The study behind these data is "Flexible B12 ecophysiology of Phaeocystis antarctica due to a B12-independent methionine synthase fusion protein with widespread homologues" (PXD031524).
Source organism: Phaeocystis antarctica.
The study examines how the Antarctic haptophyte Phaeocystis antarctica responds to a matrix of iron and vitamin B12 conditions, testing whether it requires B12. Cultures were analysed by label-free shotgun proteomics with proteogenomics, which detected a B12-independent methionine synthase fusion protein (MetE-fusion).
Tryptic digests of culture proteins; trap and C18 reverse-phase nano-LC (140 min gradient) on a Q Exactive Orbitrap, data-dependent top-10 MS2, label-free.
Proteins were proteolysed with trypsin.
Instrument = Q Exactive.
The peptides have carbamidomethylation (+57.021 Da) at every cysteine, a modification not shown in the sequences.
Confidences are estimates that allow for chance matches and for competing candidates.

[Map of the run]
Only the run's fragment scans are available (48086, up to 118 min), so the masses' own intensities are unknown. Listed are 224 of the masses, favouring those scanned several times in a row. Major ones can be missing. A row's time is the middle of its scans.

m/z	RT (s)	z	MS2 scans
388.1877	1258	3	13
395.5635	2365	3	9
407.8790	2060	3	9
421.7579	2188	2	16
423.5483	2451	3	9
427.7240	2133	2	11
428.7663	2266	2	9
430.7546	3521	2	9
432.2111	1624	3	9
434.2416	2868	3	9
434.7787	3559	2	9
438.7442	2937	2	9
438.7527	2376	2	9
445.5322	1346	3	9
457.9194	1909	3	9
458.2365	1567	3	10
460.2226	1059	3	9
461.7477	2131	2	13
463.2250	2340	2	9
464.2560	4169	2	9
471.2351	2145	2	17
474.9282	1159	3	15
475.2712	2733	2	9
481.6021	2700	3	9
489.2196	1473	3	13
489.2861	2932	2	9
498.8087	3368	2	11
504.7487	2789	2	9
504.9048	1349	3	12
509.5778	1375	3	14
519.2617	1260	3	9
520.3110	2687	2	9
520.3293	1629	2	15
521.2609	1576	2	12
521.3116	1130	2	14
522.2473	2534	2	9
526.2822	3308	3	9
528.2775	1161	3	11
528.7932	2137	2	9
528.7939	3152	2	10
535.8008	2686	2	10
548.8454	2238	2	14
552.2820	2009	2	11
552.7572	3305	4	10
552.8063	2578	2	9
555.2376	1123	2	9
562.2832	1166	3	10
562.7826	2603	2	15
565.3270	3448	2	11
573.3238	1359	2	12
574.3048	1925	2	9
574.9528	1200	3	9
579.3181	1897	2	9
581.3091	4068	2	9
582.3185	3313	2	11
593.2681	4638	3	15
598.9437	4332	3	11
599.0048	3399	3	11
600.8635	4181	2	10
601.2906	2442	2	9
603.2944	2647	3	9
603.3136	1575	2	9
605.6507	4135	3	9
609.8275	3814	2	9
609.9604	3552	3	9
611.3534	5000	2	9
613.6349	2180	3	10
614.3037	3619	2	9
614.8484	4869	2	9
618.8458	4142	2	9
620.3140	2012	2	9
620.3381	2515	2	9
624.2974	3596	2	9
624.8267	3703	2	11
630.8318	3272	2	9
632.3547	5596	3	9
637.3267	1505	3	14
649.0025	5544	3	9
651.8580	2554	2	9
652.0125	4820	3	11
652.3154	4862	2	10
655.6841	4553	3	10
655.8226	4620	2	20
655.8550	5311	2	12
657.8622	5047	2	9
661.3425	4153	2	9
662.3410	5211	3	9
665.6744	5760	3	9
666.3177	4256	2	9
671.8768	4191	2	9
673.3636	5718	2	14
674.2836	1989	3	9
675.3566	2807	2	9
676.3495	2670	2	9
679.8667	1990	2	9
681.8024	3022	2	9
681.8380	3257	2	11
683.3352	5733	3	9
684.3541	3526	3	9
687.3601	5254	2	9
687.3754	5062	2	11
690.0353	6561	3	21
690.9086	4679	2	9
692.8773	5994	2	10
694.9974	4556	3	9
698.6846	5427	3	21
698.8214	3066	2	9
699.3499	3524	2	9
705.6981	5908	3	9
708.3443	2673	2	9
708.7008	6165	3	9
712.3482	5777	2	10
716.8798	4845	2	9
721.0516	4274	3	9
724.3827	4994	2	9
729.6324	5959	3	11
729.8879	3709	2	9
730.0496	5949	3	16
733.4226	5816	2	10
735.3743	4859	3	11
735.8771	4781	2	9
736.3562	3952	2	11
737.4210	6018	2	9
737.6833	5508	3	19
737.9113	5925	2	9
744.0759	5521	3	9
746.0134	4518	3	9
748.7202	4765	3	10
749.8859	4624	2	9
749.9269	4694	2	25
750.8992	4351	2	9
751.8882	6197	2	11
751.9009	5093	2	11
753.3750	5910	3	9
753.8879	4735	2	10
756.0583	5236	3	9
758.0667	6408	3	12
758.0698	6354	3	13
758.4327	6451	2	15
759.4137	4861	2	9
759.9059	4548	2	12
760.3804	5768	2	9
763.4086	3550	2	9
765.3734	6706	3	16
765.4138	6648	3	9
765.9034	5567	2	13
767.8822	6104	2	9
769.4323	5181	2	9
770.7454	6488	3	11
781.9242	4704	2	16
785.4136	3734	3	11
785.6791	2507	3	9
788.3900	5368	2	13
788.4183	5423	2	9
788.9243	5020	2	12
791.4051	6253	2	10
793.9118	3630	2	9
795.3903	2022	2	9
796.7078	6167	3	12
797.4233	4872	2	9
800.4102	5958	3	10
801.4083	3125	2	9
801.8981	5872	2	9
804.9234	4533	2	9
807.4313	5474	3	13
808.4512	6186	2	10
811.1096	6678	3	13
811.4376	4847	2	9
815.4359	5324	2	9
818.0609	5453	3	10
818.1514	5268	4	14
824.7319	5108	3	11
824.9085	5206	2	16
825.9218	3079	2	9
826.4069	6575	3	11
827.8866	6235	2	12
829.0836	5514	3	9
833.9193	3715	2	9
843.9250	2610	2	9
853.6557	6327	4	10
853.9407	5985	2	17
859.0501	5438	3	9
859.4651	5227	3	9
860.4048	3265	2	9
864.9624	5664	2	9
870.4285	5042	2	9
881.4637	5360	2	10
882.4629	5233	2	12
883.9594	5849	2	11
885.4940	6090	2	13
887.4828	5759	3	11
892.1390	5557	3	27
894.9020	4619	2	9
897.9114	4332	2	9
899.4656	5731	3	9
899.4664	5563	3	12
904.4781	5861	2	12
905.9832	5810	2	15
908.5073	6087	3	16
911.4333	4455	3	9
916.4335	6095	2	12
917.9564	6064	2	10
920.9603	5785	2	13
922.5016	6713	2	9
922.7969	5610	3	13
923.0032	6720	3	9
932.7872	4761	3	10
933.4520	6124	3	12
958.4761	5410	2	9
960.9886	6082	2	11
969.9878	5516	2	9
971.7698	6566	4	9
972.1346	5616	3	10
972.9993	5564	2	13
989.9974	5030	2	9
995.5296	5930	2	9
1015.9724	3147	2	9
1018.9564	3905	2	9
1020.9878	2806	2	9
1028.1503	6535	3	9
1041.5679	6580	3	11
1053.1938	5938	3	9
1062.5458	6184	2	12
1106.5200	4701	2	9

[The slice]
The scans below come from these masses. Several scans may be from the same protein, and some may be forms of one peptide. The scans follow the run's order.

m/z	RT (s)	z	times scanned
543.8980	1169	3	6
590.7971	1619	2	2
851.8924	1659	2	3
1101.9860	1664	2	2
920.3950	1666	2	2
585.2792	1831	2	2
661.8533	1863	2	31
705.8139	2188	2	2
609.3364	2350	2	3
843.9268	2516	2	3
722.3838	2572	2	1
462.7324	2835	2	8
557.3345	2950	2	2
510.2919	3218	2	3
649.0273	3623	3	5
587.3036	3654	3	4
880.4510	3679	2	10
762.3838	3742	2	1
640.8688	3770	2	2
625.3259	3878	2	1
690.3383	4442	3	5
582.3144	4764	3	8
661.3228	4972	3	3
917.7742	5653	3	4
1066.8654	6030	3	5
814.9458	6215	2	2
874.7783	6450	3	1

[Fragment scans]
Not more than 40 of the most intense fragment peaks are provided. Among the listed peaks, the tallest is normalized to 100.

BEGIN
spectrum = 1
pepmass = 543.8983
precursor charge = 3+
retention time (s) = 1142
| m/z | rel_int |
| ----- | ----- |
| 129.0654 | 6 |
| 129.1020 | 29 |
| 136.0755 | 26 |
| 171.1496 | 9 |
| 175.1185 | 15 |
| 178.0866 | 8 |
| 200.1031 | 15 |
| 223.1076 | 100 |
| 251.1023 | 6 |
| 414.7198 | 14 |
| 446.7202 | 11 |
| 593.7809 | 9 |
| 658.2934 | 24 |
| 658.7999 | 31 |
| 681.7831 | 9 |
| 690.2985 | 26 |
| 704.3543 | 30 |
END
Fragment annotation: 223.1076 [a2] | 658.7999 [y11-CH4SO^2+ M+1] | 690.2985 [y11^2+] | 136.0755 [imm(Y)] | 658.2934 [y11-CH4SO^2+] | 175.1185 [y1] | 414.7198 [y7-CH4SO^2+] | 446.7202 [y7^2+] | 681.7831 [y11-NH3^2+] | 251.1023 [b2]
Best hit: SYENEDGERVEM[Oxidation]R (probable, 90%)
From: Uncharacterized protein (PANT1444_LOCUS2953, A0A7S0E296)

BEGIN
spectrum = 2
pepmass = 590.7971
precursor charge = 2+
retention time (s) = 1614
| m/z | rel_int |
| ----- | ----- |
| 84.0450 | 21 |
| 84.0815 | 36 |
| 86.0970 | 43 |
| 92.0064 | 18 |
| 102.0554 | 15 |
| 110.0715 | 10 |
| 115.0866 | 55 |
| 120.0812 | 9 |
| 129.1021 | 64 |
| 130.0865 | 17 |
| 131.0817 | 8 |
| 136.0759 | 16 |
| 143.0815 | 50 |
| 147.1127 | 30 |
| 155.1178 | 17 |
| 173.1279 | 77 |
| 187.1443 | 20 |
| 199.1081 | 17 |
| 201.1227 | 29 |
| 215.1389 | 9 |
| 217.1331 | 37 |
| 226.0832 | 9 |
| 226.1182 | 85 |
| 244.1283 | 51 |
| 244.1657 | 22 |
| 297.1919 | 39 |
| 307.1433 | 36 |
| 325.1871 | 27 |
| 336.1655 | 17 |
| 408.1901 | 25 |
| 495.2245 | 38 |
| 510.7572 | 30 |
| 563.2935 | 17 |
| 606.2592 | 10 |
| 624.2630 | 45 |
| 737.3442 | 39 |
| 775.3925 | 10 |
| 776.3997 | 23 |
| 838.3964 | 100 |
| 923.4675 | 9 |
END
Fragment annotation: 838.3964 [y7] | 226.1182 [b3-H2O] | 173.1279 [internal TV-CO] | 129.1021 [y1-H2O] | 115.0866 [a2] | 244.1283 [b3] | 143.0815 [b2] | 624.2630 [y5] | 86.0970 [imm(L/I)] | 737.3442 [y6] | 495.2245 [y4] | 84.0815 [imm(K-NH3)] | 307.1433 [y2] | 147.1127 [y1] | 510.7572 [y9-H2O^2+] | 201.1227 [internal TV] | 325.1871 [b4-H2O] | 408.1901 [y3] | 84.0450 [imm(E-H2O)] | 187.1443 [internal TL-CO] | 130.0865 [y1-NH3] | 102.0554 [imm(E)] | 606.2592 [y5-H2O] | 215.1389 [internal TL]
Best hit: AATVTLESTCK (secure, 99%)
From: Uncharacterized protein (PANT1444_LOCUS8245, A0A7S0EGA8)

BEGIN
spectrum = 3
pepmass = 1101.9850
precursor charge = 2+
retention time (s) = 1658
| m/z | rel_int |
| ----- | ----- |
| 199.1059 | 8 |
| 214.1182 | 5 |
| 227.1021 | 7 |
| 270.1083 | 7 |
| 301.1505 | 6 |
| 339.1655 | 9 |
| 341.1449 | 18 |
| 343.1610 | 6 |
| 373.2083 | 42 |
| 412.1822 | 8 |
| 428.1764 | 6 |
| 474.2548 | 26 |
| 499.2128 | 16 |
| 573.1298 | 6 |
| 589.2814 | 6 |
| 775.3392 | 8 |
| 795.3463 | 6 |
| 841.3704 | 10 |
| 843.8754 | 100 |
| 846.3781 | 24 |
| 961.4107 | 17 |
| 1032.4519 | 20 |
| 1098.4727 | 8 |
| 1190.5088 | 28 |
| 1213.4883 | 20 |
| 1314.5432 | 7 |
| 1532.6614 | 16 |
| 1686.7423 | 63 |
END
Fragment annotation: 843.8754 [y18^2+] | 1686.7423 [y18] | 373.2083 [y3] | 1190.5088 [y12] | 474.2548 [y4] | 846.3781 [y8] | 1032.4519 [y10] | 961.4107 [y9] | 1532.6614 [y16] | 499.2128 [b6-H2O] | 339.1655 [internal PGPS] | 775.3392 [y7] | 199.1059 [internal TP] | 227.1021 [internal EP] | 343.1610 [internal PSSA] | 589.2814 [y5] | 301.1505 [b4] | 795.3463 [y17^2+] | 214.1182 [b3]
Best hit: AAASSEPGPSSASAADAADDTPEK (secure, 99%)
From: Calnexin (PANT1444_LOCUS12933, A0A7S0EX73)

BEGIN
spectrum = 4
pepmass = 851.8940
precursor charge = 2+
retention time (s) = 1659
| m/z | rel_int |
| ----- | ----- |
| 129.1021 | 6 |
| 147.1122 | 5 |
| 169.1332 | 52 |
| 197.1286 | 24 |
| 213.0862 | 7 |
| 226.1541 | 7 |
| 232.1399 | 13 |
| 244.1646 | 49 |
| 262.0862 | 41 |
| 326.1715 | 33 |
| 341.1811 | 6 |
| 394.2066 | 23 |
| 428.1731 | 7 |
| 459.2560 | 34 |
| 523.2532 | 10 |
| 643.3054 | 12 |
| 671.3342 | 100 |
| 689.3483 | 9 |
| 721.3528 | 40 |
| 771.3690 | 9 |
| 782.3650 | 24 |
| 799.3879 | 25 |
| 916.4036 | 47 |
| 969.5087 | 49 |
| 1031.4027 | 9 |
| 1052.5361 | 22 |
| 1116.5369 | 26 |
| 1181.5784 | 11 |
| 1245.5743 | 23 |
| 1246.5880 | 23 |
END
Fragment annotation: 671.3342 [y6] | 169.1332 [internal PV-CO] | 244.1646 [y2] | 969.5087 [y9] | 262.0862 [b3] | 721.3528 [y13^2+] | 459.2560 [y4] | 326.1715 [internal PVE] | 1116.5369 [y10] | 799.3879 [y7] | 197.1286 [internal PV] | 782.3650 [y7-NH3] | 1246.5880 [y11 M+1] | 1245.5743 [y11] | 394.2066 [b5-CH4SO] | 1052.5361 [y10-CH4SO] | 1181.5784 [y11-CH4SO] | 523.2532 [b6-CH4SO] | 689.3483 [y13-CH4SO^2+] | 226.1541 [y2-H2O] | 213.0862 [internal PD] | 341.1811 [y3-NH3] | 129.1021 [y1-H2O] | 147.1122 [y1]
Best hit: GGM[Oxidation]PVEM[Oxidation]GIQPDTNPK (secure, 99%)
From: Uncharacterized protein (PANT1444_LOCUS6534, A0A7S0EF01)

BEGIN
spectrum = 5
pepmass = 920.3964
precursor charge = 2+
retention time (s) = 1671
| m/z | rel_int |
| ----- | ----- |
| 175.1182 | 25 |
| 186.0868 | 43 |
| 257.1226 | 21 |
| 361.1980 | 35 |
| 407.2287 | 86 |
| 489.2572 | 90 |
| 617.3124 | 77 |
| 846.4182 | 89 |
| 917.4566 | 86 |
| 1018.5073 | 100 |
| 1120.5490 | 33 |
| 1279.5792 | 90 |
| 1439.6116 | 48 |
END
Fragment annotation: 1018.5073 [y9] | 1279.5792 [y11] | 489.2572 [y4] | 846.4182 [y7] | 917.4566 [y8] | 617.3124 [y5] | 1439.6116 [y12] | 186.0868 [b2] | 361.1980 [y2] | 175.1182 [y1] | 257.1226 [b3]
Best hit: ANAGSCCTTATQQGAWR (secure, 99%)
From: Uncharacterized protein (PANT1444_LOCUS8245, A0A7S0EGA8)

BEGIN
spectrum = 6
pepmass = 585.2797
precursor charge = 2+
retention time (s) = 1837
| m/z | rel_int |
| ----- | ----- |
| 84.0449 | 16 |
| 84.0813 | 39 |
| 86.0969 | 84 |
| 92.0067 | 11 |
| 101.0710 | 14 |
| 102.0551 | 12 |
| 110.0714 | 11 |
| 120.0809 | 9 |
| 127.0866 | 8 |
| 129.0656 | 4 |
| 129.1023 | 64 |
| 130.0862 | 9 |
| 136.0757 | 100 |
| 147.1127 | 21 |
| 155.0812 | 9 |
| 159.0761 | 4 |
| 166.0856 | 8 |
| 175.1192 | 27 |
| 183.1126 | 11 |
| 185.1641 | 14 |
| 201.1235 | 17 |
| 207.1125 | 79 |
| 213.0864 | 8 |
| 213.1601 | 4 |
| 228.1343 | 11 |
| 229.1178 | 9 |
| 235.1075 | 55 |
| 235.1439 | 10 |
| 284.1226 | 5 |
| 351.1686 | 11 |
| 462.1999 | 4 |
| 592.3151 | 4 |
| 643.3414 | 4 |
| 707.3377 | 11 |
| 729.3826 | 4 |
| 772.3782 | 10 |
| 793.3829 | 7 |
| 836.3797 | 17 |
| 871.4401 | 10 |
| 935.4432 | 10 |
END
Fragment annotation: 136.0757 [imm(Y)] | 86.0969 [imm(L/I)] | 207.1125 [a2] | 129.1023 [y1-H2O] | 235.1075 [b2] | 84.0813 [imm(K-NH3)] | 147.1127 [y1] | 201.1235 [internal VE-CO] | 836.3797 [y7] | 84.0449 [imm(E-H2O)] | 101.0710 [imm(Q)] | 102.0551 [imm(E)] | 707.3377 [y6] | 351.1686 [y3] | 772.3782 [y7-CH4SO] | 935.4432 [y8] | 229.1178 [internal VE] | 130.0862 [y1-NH3] | 592.3151 [y5] | 643.3414 [y6-CH4SO] | 462.1999 [y4-NH3]
Best hit: AYVEDLQM[Oxidation]GK (secure, 99%)
From: fructose-bisphosphatase (PANT1444_LOCUS8396, A0A7S0HLS7)

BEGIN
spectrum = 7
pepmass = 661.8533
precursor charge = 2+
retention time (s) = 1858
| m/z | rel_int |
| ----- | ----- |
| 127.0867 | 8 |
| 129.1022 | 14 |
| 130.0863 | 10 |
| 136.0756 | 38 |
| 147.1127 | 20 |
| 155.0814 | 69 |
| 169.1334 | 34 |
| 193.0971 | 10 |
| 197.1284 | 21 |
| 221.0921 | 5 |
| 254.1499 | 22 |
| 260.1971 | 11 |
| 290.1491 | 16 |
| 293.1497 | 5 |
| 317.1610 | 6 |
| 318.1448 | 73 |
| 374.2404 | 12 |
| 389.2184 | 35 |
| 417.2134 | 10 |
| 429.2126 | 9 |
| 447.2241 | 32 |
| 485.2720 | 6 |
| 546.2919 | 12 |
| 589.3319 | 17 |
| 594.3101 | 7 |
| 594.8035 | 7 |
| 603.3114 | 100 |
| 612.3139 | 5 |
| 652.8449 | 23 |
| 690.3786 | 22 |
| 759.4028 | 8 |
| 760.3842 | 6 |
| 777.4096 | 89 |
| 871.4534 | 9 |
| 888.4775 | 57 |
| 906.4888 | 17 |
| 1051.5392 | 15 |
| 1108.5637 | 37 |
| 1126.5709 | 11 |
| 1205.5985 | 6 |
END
Fragment annotation: 777.4096 [y9] | 888.4775 [b9] | 447.2241 [b4] | 652.8449 [parent-H2O^2+] | 147.1127 [y1] | 129.1022 [y1-H2O] | 546.2919 [b5] | 417.2134 [y5-H2O] | 130.0863 [y1-NH3] | 429.2126 [b4-H2O] | 759.4028 [y9-H2O] | 760.3842 [y9-NH3]
Best hit: MTLTVVVGSSGSGK (uncertain, 45%)
From: ABC transporter domain-containing protein (PANT1444_LOCUS16760, A0A7S0HU08), if the peptide is right

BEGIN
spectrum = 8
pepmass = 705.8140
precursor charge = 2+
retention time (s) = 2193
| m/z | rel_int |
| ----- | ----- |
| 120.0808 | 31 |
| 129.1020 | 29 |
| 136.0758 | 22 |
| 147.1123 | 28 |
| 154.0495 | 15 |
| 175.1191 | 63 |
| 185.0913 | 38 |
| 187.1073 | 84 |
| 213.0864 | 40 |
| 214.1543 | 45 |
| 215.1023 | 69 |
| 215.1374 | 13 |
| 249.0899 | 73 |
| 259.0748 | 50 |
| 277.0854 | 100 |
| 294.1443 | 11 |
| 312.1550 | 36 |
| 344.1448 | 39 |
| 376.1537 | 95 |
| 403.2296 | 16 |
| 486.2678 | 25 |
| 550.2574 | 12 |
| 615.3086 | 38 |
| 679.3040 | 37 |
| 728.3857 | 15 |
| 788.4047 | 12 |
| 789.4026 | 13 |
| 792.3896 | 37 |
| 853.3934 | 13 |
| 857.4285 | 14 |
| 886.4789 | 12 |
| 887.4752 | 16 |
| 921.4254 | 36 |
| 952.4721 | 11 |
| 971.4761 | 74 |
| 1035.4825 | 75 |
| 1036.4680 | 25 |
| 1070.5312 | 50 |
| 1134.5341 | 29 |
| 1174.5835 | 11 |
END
Fragment annotation: 277.0854 [b2] | 376.1537 [b3] | 1035.4825 [y8] | 971.4761 [y8-CH4SO] | 249.0899 [a2] | 175.1191 [y1] | 259.0748 [b2-H2O] | 213.0864 [b2-CH4SO] | 615.3086 [y5-CH4SO] | 679.3040 [y5] | 792.3896 [y6] | 312.1550 [b3-CH4SO] | 921.4254 [y7] | 1134.5341 [y9] | 486.2678 [y4-CH4SO] | 403.2296 [y3] | 857.4285 [y7-CH4SO] | 550.2574 [y4]
Best hit: M[Oxidation]EVNEIEM[Oxidation]VER (secure, 99%)
From: High light inducible protein (PANT1444_LOCUS18486, A0A7S0HZ80)

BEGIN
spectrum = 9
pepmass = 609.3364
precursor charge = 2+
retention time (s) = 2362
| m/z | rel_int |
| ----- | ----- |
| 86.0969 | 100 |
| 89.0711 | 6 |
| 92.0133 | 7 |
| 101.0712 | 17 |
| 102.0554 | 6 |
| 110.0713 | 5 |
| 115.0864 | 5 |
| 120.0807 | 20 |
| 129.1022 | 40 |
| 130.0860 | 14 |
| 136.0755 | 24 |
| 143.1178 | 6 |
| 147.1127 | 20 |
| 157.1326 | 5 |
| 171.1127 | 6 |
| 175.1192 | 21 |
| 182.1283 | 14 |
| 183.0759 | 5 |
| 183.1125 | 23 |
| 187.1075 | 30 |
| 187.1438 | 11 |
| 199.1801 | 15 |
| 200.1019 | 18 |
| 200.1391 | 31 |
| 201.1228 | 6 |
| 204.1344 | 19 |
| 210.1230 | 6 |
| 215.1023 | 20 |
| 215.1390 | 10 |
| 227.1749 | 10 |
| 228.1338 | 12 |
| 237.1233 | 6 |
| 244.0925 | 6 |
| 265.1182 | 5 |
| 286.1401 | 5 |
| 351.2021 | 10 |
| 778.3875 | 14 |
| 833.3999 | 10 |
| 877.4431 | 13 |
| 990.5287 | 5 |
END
Fragment annotation: 86.0969 [imm(L/I)] | 129.1022 [y1-H2O] | 200.1391 [a2] | 187.1075 [y2-NH3] | 120.0807 [imm(F)] | 147.1127 [y1] | 204.1344 [y2] | 200.1019 [internal QA] | 101.0712 [a1] | 130.0860 [y1-NH3] | 778.3875 [y7] | 877.4431 [y8] | 228.1338 [b2] | 351.2021 [y3] | 210.1230 [b2-H2O] | 990.5287 [y9]
Best hit: QVLVNNQAFGK (secure, 99%)
From: Serine hydroxymethyltransferase (PANT1444_LOCUS937, A0A7S0H645)

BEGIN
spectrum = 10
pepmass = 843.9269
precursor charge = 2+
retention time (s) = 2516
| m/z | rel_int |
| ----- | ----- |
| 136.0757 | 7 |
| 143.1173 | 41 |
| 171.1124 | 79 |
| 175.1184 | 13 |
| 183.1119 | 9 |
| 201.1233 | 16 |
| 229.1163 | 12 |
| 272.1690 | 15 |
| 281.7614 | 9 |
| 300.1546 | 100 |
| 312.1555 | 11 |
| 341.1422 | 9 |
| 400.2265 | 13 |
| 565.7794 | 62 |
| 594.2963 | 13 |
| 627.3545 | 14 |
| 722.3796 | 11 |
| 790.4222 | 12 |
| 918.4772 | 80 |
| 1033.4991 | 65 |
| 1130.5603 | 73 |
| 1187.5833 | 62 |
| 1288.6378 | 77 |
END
Fragment annotation: 300.1546 [b3] | 1130.5603 [y10] | 1187.5833 [y11] | 565.7794 [y10^2+] | 201.1233 [internal LS] | 272.1690 [y2] | 400.2265 [y4] | 594.2963 [y11^2+] | 175.1184 [y1] | 229.1163 [internal EV] | 183.1119 [internal LS-H2O]
Best hit: AEVLSGKESAWEAGPR (probable, 85%)
From: Peroxin-5 (PANT1444_LOCUS15671, A0A7S0F2R6)

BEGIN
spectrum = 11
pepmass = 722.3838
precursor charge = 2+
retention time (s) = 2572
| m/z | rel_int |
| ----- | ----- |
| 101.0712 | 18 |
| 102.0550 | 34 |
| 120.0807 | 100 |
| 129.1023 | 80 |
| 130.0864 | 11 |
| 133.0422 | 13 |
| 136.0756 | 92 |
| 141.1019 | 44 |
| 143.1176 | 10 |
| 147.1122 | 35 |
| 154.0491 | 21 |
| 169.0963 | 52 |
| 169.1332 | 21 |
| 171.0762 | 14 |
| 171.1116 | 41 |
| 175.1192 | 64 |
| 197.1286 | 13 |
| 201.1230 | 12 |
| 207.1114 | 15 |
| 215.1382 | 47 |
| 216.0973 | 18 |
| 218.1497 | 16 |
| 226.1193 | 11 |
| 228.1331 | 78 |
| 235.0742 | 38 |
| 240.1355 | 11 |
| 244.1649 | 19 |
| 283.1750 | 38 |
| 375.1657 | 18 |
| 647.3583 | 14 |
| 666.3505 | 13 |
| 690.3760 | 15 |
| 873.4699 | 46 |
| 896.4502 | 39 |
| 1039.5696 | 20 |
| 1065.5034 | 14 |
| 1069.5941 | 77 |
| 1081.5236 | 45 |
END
Fragment annotation: 228.1331 [b3] | 1069.5941 [y10] | 175.1192 [y1] | 873.4699 [y8] | 171.1116 [b2] | 102.0550 [imm(E)] | 375.1657 [b4] | 143.1176 [a2]
Best hit: LGGM[Oxidation]PVGVVVTENR (probable, 90%)
From: Acetyl-CoA carboxylase (PANT1444_LOCUS14219, A0A7S0EWT1)

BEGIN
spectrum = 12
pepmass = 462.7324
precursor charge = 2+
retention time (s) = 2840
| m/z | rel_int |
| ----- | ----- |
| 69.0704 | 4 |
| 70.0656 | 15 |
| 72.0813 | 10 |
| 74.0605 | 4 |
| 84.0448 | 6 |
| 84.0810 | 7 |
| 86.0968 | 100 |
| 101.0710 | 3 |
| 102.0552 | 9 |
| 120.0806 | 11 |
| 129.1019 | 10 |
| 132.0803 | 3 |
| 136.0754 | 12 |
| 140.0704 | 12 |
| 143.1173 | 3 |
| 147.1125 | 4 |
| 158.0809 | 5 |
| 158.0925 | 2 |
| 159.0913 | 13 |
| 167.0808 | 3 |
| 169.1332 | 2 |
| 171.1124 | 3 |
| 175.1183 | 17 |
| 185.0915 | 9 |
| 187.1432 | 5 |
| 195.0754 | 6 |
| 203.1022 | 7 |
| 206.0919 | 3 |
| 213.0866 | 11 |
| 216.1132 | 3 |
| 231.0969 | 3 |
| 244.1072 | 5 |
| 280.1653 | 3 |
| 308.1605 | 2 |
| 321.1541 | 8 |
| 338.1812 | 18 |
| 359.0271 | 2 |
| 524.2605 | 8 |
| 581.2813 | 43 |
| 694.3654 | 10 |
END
Fragment annotation: 86.0968 [imm(L/I)] | 581.2813 [y5] | 70.0656 [imm(P)] | 213.0866 [b2-H2O] | 694.3654 [y6] | 102.0552 [a1] | 524.2605 [y4] | 203.1022 [a2] | 84.0448 [imm(E-H2O)] | 74.0605 [imm(T)] | 231.0969 [b2] | 171.1124 [internal LG] | 143.1173 [internal LG-CO]
Best hit: ETLGDRHP (outside chance, 30%)
From: TPR-like protein (PANT1444_LOCUS8957, A0A7S0EIP3), if the peptide is right

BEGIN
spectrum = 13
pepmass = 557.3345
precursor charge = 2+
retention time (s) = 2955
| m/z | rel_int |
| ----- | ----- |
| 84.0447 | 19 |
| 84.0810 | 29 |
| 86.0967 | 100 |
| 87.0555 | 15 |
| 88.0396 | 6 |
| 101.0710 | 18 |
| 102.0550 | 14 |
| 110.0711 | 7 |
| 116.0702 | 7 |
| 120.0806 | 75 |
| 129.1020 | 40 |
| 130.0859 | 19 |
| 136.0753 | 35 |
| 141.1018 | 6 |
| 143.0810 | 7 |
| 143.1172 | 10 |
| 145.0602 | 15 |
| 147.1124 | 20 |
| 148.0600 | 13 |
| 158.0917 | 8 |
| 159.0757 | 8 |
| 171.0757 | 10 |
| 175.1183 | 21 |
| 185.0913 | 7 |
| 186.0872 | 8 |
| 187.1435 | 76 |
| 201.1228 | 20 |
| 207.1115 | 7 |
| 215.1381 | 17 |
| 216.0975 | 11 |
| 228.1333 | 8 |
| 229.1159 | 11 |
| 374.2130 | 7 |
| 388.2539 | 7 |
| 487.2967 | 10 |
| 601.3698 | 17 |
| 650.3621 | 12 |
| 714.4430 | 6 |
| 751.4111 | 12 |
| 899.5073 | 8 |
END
Fragment annotation: 86.0967 [imm(L/I)] | 187.1435 [a2] | 129.1020 [y1-H2O] | 84.0810 [imm(K-NH3)] | 147.1124 [y1] | 130.0859 [y1-NH3] | 84.0447 [imm(Q-NH3)] | 101.0710 [imm(Q)] | 215.1381 [b2] | 87.0555 [imm(N)] | 388.2539 [y3] | 714.4430 [y6]
Best hit: TLNAVQVLQK (probable, 90%)
From: a variant or close relative of Uncharacterized protein (PANT1444_LOCUS8245, A0A7S0EGA8)

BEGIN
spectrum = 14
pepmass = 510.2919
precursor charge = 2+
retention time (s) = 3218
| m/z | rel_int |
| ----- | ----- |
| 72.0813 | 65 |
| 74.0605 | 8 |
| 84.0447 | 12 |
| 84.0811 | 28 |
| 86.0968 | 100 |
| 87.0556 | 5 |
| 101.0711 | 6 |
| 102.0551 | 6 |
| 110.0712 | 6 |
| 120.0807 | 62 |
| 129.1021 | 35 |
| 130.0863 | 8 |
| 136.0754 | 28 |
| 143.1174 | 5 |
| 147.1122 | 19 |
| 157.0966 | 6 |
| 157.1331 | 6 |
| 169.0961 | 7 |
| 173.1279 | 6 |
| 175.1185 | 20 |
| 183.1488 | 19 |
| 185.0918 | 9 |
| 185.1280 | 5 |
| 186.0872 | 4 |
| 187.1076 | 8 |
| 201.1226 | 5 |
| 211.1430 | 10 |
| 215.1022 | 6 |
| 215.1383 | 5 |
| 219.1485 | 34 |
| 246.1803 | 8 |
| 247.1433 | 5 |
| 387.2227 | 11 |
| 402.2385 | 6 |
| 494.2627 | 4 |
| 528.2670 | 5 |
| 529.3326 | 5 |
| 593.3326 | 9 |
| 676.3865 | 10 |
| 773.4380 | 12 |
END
Fragment annotation: 86.0968 [imm(L/I)] | 72.0813 [imm(V)] | 120.0807 [imm(F)] | 129.1021 [y1-H2O] | 219.1485 [a2] | 84.0811 [imm(K-NH3)] | 147.1122 [y1] | 773.4380 [y7] | 84.0447 [imm(E-H2O)] | 387.2227 [y7^2+] | 676.3865 [y6] | 185.0918 [internal PS] | 246.1803 [y2] | 74.0605 [imm(T)] | 130.0863 [y1-NH3] | 102.0551 [imm(E)] | 173.1279 [internal SL-CO] | 157.0966 [internal PS-CO] | 215.1383 [internal LT] | 201.1226 [internal SL] | 247.1433 [b2] | 528.2670 [internal PSLTE]
Best hit: FVPSLTEVK (secure, 98%)
From: Ycf80 (ycf80, G9FIB4)

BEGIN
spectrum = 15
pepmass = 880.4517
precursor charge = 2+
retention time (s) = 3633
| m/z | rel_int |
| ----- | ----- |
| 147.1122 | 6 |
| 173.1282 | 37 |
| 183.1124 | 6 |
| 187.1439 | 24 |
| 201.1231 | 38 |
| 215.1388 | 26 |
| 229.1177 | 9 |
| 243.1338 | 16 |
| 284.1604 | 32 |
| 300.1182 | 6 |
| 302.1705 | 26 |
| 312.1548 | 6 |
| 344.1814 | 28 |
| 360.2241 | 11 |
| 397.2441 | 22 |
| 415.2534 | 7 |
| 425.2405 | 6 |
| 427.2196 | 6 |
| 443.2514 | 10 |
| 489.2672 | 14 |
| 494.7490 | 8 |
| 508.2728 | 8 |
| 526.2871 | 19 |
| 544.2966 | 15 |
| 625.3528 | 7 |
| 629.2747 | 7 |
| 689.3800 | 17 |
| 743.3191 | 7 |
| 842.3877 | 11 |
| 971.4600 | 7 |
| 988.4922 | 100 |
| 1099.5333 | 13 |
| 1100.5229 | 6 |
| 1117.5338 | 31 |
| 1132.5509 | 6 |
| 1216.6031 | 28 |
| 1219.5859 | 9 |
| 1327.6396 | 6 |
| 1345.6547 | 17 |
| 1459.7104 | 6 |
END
Fragment annotation: 988.4922 [y9] | 201.1231 [b2] | 173.1282 [a2] | 284.1604 [b3-H2O] | 1117.5338 [y10] | 1216.6031 [y11] | 344.1814 [internal TLE] | 215.1388 [internal TL] | 302.1705 [b3] | 187.1439 [internal TL-CO] | 397.2441 [b4-H2O] | 526.2871 [b5-H2O] | 1345.6547 [y12] | 689.3800 [y6] | 243.1338 [internal LE] | 544.2966 [b5] | 489.2672 [y4] | 1099.5333 [y10-H2O] | 360.2241 [y3] | 443.2514 [internal VTLE] | 229.1177 [internal EV] | 494.7490 [y9^2+] | 629.2747 [internal PSDSIE] | 415.2534 [b4] | 625.3528 [b6-H2O] | 971.4600 [y9-NH3] | 300.1182 [internal PSD] | 147.1122 [y1] | 183.1124 [b2-H2O] | 1327.6396 [y12-H2O]
Best hit: TVTLEVEPSDSIENVK (secure, 99%)
From: Ubiquitin-like domain-containing protein (PANT1444_LOCUS7827, A0A7S0HKS1)

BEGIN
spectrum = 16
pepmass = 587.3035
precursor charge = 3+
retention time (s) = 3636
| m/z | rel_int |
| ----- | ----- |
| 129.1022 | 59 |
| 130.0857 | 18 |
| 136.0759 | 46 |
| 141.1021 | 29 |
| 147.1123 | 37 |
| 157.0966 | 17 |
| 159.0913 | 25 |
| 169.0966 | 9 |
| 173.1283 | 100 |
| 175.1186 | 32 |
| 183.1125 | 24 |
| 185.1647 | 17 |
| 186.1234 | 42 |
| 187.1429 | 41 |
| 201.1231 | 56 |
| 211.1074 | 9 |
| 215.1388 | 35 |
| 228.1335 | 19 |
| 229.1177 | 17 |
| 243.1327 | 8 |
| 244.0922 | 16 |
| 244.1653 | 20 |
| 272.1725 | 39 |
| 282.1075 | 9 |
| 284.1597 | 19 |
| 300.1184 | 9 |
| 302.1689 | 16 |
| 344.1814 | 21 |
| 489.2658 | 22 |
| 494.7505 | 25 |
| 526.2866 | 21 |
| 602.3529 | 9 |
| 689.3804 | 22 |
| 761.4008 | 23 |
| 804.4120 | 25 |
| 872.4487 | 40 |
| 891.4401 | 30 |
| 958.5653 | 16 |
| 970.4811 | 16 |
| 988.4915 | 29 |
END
The same neutral mass as scan 15, at another charge and at about the same time. Shared peaks include that scan's b2, b3, y1, y4, y6, y9 and y9^2+.
Fragment annotation: 173.1283 [a2] | 129.1022 [y1-H2O] | 201.1231 [b2] | 187.1429 [internal TL-CO] | 147.1123 [y1] | 215.1388 [internal TL] | 891.4401 [y8] | 988.4915 [y9] | 804.4120 [y7] | 494.7505 [y9^2+] | 183.1125 [b2-H2O] | 489.2658 [y4] | 689.3804 [y6] | 344.1814 [internal TLE] | 526.2866 [b5-H2O] | 284.1597 [b3-H2O] | 130.0857 [y1-NH3] | 229.1177 [internal EV] | 970.4811 [y9-H2O] | 302.1689 [b3] | 244.0922 [internal EN] | 282.1075 [internal PSD-H2O] | 602.3529 [y5] | 211.1074 [internal EV-H2O] | 300.1184 [internal PSD] | 243.1327 [internal LE]
Best hit: TVTLEVEPSDSIENVK (secure, 99%)
From: Ubiquitin-like domain-containing protein (PANT1444_LOCUS7827, A0A7S0HKS1)

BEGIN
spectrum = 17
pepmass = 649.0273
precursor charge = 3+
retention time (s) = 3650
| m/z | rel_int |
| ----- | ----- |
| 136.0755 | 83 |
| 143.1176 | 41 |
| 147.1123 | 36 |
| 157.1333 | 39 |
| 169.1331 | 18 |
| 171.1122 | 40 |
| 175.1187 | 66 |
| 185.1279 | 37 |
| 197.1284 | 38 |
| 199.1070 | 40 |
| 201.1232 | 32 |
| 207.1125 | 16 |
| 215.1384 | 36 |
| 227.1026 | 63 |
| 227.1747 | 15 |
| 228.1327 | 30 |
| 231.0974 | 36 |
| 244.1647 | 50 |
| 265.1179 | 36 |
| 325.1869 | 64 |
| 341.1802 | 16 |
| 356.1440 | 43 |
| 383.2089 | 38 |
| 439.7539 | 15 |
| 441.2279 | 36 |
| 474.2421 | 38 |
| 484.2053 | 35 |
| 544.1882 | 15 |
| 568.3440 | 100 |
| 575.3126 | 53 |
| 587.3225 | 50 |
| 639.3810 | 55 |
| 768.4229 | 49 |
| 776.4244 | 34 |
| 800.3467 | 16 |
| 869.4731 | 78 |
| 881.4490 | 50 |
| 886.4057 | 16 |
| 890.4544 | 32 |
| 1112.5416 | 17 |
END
Fragment annotation: -
Best hit: no confident match

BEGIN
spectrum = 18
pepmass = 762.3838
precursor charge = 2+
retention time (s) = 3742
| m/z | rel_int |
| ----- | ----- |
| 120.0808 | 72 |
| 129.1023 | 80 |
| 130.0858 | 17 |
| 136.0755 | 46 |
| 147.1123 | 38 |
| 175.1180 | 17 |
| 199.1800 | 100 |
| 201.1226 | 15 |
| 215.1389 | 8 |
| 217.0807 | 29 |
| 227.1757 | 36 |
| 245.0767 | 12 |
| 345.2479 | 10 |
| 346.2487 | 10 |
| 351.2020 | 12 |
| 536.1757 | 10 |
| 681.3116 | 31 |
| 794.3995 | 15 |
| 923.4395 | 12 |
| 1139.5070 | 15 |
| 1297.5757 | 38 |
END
Fragment annotation: 199.1800 [a2] | 129.1023 [y1-H2O] | 120.0808 [imm(F)] | 147.1123 [y1] | 1297.5757 [y12] | 227.1757 [b2] | 681.3116 [y6] | 217.0807 [internal SE] | 130.0858 [y1-NH3] | 1139.5070 [y10] | 794.3995 [y7] | 201.1226 [internal LS] | 923.4395 [y8] | 351.2020 [y3]
Best hit: LLSASEELSQDGFK (secure, 99%)
From: Calnexin (PANT1444_LOCUS12933, A0A7S0EX73)

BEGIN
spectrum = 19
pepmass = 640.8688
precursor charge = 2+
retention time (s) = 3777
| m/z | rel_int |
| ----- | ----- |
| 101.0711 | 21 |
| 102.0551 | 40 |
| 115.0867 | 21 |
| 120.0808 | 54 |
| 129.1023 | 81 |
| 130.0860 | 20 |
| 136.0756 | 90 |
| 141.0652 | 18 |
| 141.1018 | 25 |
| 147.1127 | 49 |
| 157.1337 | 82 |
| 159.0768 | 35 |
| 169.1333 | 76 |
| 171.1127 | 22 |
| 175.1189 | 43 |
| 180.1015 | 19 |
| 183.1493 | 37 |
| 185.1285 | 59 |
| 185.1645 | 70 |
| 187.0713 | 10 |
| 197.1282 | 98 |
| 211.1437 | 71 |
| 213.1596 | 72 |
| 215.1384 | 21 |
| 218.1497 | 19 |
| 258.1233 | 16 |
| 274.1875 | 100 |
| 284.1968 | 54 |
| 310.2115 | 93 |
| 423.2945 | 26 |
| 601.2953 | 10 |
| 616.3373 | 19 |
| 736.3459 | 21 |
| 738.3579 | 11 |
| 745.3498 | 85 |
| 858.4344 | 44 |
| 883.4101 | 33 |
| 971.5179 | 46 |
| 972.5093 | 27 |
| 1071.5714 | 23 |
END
Fragment annotation: 274.1875 [y2] | 310.2115 [b3] | 745.3498 [y7] | 211.1437 [b2] | 284.1968 [internal ILG] | 971.5179 [y9] | 858.4344 [y8] | 175.1189 [y1] | 183.1493 [a2] | 423.2945 [b4] | 601.2953 [y5]
Best hit: IPVILGSPDDVR (probable, 90%)
From: fructose-bisphosphatase (PANT1444_LOCUS8396, A0A7S0HLS7)

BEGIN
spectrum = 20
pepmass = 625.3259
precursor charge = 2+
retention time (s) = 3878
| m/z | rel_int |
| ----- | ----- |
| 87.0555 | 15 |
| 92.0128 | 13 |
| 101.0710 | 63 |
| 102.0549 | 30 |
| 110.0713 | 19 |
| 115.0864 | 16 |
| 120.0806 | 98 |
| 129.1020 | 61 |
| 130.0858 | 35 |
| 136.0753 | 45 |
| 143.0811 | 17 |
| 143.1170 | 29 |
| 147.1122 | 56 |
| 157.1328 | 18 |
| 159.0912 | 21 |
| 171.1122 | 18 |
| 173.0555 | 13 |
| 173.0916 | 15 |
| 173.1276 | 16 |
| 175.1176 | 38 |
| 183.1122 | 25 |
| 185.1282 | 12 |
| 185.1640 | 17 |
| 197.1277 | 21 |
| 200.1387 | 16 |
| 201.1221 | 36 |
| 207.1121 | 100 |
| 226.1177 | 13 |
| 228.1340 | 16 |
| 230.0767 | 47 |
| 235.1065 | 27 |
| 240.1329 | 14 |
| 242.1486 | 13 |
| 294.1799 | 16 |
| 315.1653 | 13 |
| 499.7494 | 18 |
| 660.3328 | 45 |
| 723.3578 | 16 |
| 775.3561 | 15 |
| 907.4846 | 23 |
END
Fragment annotation: 120.0806 [imm(F)] | 101.0710 [imm(Q)] | 129.1020 [y1-H2O] | 147.1122 [y1] | 230.0767 [b3] | 130.0858 [y1-NH3] | 102.0549 [imm(E)] | 907.4846 [y8] | 723.3578 [y6] | 228.1340 [internal GGI] | 173.0555 [b2] | 242.1486 [internal GIA]
Best hit: DGGIALFQTAEK (probable, 90%)
From: Uncharacterized protein (PANT1444_LOCUS6534, A0A7S0EF01)

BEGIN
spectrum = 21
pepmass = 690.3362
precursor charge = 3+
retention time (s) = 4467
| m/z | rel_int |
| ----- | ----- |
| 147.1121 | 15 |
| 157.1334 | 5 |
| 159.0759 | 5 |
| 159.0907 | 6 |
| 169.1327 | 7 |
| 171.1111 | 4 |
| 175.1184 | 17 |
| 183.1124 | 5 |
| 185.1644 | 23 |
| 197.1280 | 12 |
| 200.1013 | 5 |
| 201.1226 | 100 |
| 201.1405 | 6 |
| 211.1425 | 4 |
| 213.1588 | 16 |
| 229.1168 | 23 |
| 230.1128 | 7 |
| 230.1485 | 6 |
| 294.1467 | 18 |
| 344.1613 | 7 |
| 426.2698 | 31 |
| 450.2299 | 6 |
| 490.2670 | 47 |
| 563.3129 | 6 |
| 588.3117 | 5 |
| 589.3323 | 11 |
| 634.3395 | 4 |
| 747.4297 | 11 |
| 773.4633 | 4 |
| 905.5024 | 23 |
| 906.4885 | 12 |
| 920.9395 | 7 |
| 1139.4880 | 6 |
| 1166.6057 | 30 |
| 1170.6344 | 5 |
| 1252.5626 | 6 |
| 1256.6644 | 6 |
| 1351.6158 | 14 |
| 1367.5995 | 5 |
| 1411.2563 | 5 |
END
Fragment annotation: 201.1226 [a2] | 490.2670 [y4] | 426.2698 [y4-CH4SO] | 185.1644 [internal IV-CO] | 229.1168 [b2] | 294.1467 [y2] | 213.1588 [internal IV] | 147.1121 [y1] | 197.1280 [internal VP] | 589.3323 [y5] | 169.1327 [internal VP-CO] | 920.9395 [y17^2+] | 344.1613 [internal PVM[Oxidation]] | 1256.6644 [y11] | 230.1485 [y2-CH4SO] | 159.0907 [imm(W)] | 773.4633 [y7]
Best hit: DLTSDGSHPEWAAIVPVM[Oxidation]K (probable, 90%)
From: 60S acidic ribosomal protein P0 (PANT1444_LOCUS3952, A0A7S0E6J0)

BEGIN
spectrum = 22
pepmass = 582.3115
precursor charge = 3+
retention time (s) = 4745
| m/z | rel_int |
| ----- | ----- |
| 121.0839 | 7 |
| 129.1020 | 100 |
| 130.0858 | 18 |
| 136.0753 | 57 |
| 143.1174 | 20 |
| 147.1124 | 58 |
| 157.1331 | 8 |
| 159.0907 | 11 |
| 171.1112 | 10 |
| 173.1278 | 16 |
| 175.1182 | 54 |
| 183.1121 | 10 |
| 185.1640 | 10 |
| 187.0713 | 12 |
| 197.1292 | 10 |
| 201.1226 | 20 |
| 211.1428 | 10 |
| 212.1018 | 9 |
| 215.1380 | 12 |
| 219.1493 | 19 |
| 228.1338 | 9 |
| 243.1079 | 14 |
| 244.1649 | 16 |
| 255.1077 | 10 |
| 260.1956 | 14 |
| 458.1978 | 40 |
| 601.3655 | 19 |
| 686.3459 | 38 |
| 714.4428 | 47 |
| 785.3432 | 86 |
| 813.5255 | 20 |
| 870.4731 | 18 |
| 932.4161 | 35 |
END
Fragment annotation: 129.1020 [y1-H2O] | 785.3432 [b7] | 147.1124 [y1] | 714.4428 [y6] | 458.1978 [b4] | 932.4161 [b8] | 813.5255 [y7] | 601.3655 [y5] | 130.0858 [y1-NH3] | 244.1649 [y4^2+] | 260.1956 [y2] | 243.1079 [internal NQ] | 187.0713 [internal GE] | 255.1077 [b2-NH3] | 228.1338 [internal LN]
Best hit: DRGEPTEFVLNQVIK (secure, 99%)
From: peptidylprolyl isomerase (PANT1444_LOCUS14886, A0A7S0EZR4)

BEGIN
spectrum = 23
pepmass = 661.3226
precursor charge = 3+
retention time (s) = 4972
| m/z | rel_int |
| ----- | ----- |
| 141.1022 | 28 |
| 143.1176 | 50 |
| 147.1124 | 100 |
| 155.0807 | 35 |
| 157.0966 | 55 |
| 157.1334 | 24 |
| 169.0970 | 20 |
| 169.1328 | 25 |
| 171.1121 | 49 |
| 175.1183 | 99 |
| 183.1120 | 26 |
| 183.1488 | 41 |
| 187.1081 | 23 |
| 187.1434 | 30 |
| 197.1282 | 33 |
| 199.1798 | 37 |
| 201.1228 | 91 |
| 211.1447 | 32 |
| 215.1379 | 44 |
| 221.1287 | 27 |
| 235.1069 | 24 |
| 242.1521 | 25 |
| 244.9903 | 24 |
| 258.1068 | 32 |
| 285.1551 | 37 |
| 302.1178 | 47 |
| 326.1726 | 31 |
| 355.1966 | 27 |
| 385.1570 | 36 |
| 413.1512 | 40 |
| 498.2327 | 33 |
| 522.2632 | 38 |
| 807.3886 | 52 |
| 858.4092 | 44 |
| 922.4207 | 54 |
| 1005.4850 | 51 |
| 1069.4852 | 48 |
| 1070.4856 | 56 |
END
Fragment annotation: 147.1124 [y1] | 1070.4856 [y9 M+1] | 157.0966 [b2] | 922.4207 [y8] | 807.3886 [y7] | 1005.4850 [y9-CH4SO] | 1069.4852 [y9] | 302.1178 [internal PGM[Oxidation]] | 522.2632 [y4] | 285.1551 [b3]
Best hit: GVQPGM[Oxidation]TLLFDDGLM[Oxidation]EVK (probable, 90%)
From: Pyruvate kinase (PANT1444_LOCUS11186, A0A7S0ENP3)

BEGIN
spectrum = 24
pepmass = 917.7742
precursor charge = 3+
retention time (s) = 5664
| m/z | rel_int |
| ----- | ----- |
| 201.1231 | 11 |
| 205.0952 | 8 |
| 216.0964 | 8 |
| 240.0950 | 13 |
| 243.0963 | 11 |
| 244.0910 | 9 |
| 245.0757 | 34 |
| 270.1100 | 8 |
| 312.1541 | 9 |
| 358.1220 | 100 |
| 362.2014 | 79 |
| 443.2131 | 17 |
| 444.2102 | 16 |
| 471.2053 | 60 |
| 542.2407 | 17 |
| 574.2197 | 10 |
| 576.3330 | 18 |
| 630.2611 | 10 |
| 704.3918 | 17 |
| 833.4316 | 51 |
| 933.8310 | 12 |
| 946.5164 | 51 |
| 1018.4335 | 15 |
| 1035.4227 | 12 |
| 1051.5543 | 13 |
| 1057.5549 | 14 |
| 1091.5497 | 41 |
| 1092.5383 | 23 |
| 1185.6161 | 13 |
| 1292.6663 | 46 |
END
Fragment annotation: 362.2014 [y3] | 946.5164 [y8] | 833.4316 [y7] | 576.3330 [y5] | 704.3918 [y6] | 1057.5549 [y9-NH3] | 1185.6161 [y10-NH3] | 1035.4227 [b10] | 574.2197 [b6-H2O] | 205.0952 [b2]
Best hit: FGSQGDISNELSANEQQLEQTLSQK (probable, 90%)
From: Ycf80 (ycf80, G9FIB4)

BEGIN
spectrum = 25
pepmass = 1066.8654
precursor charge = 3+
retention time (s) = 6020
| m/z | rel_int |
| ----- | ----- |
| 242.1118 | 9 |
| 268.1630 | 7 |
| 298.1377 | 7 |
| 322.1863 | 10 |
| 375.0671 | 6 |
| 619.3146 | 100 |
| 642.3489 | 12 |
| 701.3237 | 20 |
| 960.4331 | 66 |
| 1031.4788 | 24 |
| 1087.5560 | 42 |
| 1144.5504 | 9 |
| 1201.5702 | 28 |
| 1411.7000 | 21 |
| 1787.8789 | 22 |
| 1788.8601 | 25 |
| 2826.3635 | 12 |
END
Fragment annotation: 619.3146 [y5] | 960.4331 [y8] | 1087.5560 [b10] | 1201.5702 [y11] | 1031.4788 [y9] | 1787.8789 [b17] | 1411.7000 [y13] | 642.3489 [b6] | 2826.3635 [y26] | 322.1863 [y2] | 1144.5504 [y10] | 268.1630 [internal PLG] | 298.1377 [internal APE]
Best hit: AETALRPGYQPGNLGFDPLGLAPEDPAEFR (probable, 90%)
From: Chlorophyll a-b binding protein, chloroplastic (PANT1444_LOCUS19711, A0A7S0I2K5)

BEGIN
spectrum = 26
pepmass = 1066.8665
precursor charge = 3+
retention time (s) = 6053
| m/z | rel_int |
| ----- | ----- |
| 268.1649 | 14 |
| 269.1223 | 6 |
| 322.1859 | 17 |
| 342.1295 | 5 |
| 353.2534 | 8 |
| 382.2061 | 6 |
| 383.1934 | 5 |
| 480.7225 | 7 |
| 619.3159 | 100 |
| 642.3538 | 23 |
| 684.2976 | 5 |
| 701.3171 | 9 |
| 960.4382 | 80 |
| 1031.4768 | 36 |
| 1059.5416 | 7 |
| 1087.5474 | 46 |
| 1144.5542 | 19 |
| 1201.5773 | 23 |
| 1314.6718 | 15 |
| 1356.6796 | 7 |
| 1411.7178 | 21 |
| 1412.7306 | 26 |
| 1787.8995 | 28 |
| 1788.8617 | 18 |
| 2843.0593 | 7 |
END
Same precursor as scan 25. Recurring here: that scan's b10, y2, y5, y8, y9, y10, y11 and y13.
Fragment annotation: 619.3159 [y5] | 960.4382 [y8] | 1087.5474 [b10] | 1031.4768 [y9] | 1412.7306 [y13 M+1] | 1201.5773 [y11] | 642.3538 [b6] | 1411.7178 [y13] | 1144.5542 [y10] | 322.1859 [y2] | 1314.6718 [y12] | 268.1649 [internal PLG] | 480.7225 [y8^2+] | 269.1223 [internal PGN] | 382.2061 [internal PGNL] | 383.1934 [internal DPLG] | 342.1295 [internal PED]
Best hit: AETALRPGYQPGNLGFDPLGLAPEDPAEFR (probable, 90%)
From: Chlorophyll a-b binding protein, chloroplastic (PANT1444_LOCUS19711, A0A7S0I2K5)

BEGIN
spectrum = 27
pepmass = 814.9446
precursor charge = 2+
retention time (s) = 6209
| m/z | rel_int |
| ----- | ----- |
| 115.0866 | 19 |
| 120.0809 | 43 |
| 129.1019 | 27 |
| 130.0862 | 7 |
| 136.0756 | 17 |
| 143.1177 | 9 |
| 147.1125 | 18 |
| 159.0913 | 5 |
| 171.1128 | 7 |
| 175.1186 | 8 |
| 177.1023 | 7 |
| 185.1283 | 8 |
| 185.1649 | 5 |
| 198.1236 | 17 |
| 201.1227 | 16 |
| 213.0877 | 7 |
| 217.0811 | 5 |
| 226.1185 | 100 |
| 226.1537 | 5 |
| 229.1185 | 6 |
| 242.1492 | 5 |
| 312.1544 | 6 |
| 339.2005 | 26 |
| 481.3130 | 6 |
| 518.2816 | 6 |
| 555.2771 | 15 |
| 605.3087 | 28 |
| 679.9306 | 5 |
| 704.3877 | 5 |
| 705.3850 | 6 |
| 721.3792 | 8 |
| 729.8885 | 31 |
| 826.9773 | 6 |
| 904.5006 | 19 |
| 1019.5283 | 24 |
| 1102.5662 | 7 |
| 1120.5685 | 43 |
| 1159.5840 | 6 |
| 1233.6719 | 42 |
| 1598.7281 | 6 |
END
Fragment annotation: 226.1185 [internal PQ] | 1120.5685 [y10] | 1233.6719 [y11] | 729.8885 [y13^2+] | 605.3087 [y5] | 129.1019 [y1-H2O] | 339.2005 [internal LPQ] | 1019.5283 [y9] | 904.5006 [y8] | 147.1125 [y1] | 198.1236 [internal PQ-CO] | 201.1227 [internal SL] | 555.2771 [internal PQLTD] | 143.1177 [a2] | 721.3792 [y13-NH3^2+] | 130.0862 [y1-NH3] | 171.1128 [b2] | 1102.5662 [y10-H2O] | 518.2816 [y4] | 704.3877 [y6] | 242.1492 [internal QL] | 217.0811 [internal TD]
Best hit: GLPQLTDSLVSELEK (secure, 99%)
From: Uncharacterized protein (PANT1444_LOCUS13276, A0A7S0HM88)

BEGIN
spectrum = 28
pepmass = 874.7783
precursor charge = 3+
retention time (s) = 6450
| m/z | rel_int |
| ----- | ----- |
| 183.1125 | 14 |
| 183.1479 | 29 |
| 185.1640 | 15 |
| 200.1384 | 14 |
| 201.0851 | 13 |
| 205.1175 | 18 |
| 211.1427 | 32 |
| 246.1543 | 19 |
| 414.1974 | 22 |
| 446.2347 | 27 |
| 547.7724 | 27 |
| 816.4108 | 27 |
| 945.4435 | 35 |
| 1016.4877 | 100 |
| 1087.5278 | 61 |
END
Fragment annotation: 1016.4877 [y10] | 1087.5278 [y11] | 945.4435 [y9] | 446.2347 [y4] | 816.4108 [y8] | 414.1974 [b5] | 246.1543 [y2] | 201.0851 [internal AE]
Best hit: AAAAEVEAAPAAAAVAEAAAEAEAVAEAR (uncertain, 60%)
From: Uncharacterized protein (PANT1444_LOCUS8429, A0A7S0EI70), if the peptide is right

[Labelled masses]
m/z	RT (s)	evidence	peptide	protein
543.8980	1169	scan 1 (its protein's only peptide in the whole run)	SYENEDGERVEM[Oxidation]R	Uncharacterized protein (A0A7S0E296) (rests on one peptide)
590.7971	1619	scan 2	AATVTLESTCK	Uncharacterized protein (A0A7S0EGA8)
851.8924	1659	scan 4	GGM[Oxidation]PVEM[Oxidation]GIQPDTNPK	Uncharacterized protein (A0A7S0EF01)
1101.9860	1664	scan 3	AAASSEPGPSSASAADAADDTPEK	Calnexin (A0A7S0EX73)
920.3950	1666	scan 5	ANAGSCCTTATQQGAWR	Uncharacterized protein (A0A7S0EGA8)
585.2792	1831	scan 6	AYVEDLQM[Oxidation]GK	fructose-bisphosphatase (A0A7S0HLS7)
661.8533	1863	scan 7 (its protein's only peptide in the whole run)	MTLTVVVGSSGSGK (only a guess)	ABC transporter domain-containing protein (A0A7S0HU08), if the peptide is right (rests on one peptide)
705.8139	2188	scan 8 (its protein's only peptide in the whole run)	M[Oxidation]EVNEIEM[Oxidation]VER	High light inducible protein (A0A7S0HZ80) (rests on one peptide)
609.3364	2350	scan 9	QVLVNNQAFGK	Serine hydroxymethyltransferase (A0A7S0H645)
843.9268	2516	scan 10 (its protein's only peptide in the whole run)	AEVLSGKESAWEAGPR	Peroxin-5 (A0A7S0F2R6) (rests on one peptide)
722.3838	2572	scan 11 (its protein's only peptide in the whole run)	LGGM[Oxidation]PVGVVVTENR	Acetyl-CoA carboxylase (A0A7S0EWT1) (rests on one peptide)
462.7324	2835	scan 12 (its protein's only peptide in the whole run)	ETLGDRHP (only a guess)	TPR-like protein (A0A7S0EIP3), if the peptide is right (rests on one peptide)
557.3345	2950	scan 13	TLNAVQVLQK	a variant or close relative of Uncharacterized protein (A0A7S0EGA8)
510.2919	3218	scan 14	FVPSLTEVK	ycf80
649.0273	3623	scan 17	unknown	-
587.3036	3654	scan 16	TVTLEVEPSDSIENVK	Ubiquitin-like domain-containing protein (A0A7S0HKS1)
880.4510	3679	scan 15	TVTLEVEPSDSIENVK	Ubiquitin-like domain-containing protein (A0A7S0HKS1)
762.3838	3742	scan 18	LLSASEELSQDGFK	Calnexin (A0A7S0EX73)
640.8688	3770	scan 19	IPVILGSPDDVR	fructose-bisphosphatase (A0A7S0HLS7)
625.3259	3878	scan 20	DGGIALFQTAEK	Uncharacterized protein (A0A7S0EF01)
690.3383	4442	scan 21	DLTSDGSHPEWAAIVPVM[Oxidation]K	60S acidic ribosomal protein P0 (A0A7S0E6J0)
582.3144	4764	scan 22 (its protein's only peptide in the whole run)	DRGEPTEFVLNQVIK	peptidylprolyl isomerase (A0A7S0EZR4) (rests on one peptide)
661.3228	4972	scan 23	GVQPGM[Oxidation]TLLFDDGLM[Oxidation]EVK	Pyruvate kinase (A0A7S0ENP3)
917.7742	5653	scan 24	FGSQGDISNELSANEQQLEQTLSQK	ycf80
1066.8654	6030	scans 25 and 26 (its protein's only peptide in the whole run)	AETALRPGYQPGNLGFDPLGLAPEDPAEFR	Chlorophyll a-b binding protein, chloroplastic (A0A7S0I2K5) (rests on one peptide)
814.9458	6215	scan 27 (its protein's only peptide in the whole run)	GLPQLTDSLVSELEK	Uncharacterized protein (A0A7S0HM88) (rests on one peptide)
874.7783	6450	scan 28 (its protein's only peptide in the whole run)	AAAAEVEAAPAAAAVAEAAAEAEAVAEAR (uncertain)	Uncharacterized protein (A0A7S0EI70), if the peptide is right (rests on one peptide)

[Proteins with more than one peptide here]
- Scans 2, 5 and 13: 3 peptides of Uncharacterized protein (PANT1444_LOCUS8245, A0A7S0EGA8) or of its close relatives.
- Scans 3 and 18: 2 peptides of Calnexin (PANT1444_LOCUS12933, A0A7S0EX73). These scans cover residues 124-137 and 498-521 of its 538 residues.
- Scans 4 and 20: 2 peptides of Uncharacterized protein (PANT1444_LOCUS6534, A0A7S0EF01). These scans cover residues 172-183 and 499-514 of its 1226 residues.
- Scans 6 and 19: 2 peptides of fructose-bisphosphatase (PANT1444_LOCUS8396, A0A7S0HLS7). These scans cover residues 318-327 and 408-419 of its 496 residues.
- Scans 14 and 24: 2 peptides of Ycf80 (ycf80, G9FIB4). These scans cover residues 237-245 and 250-274 of its 483 residues.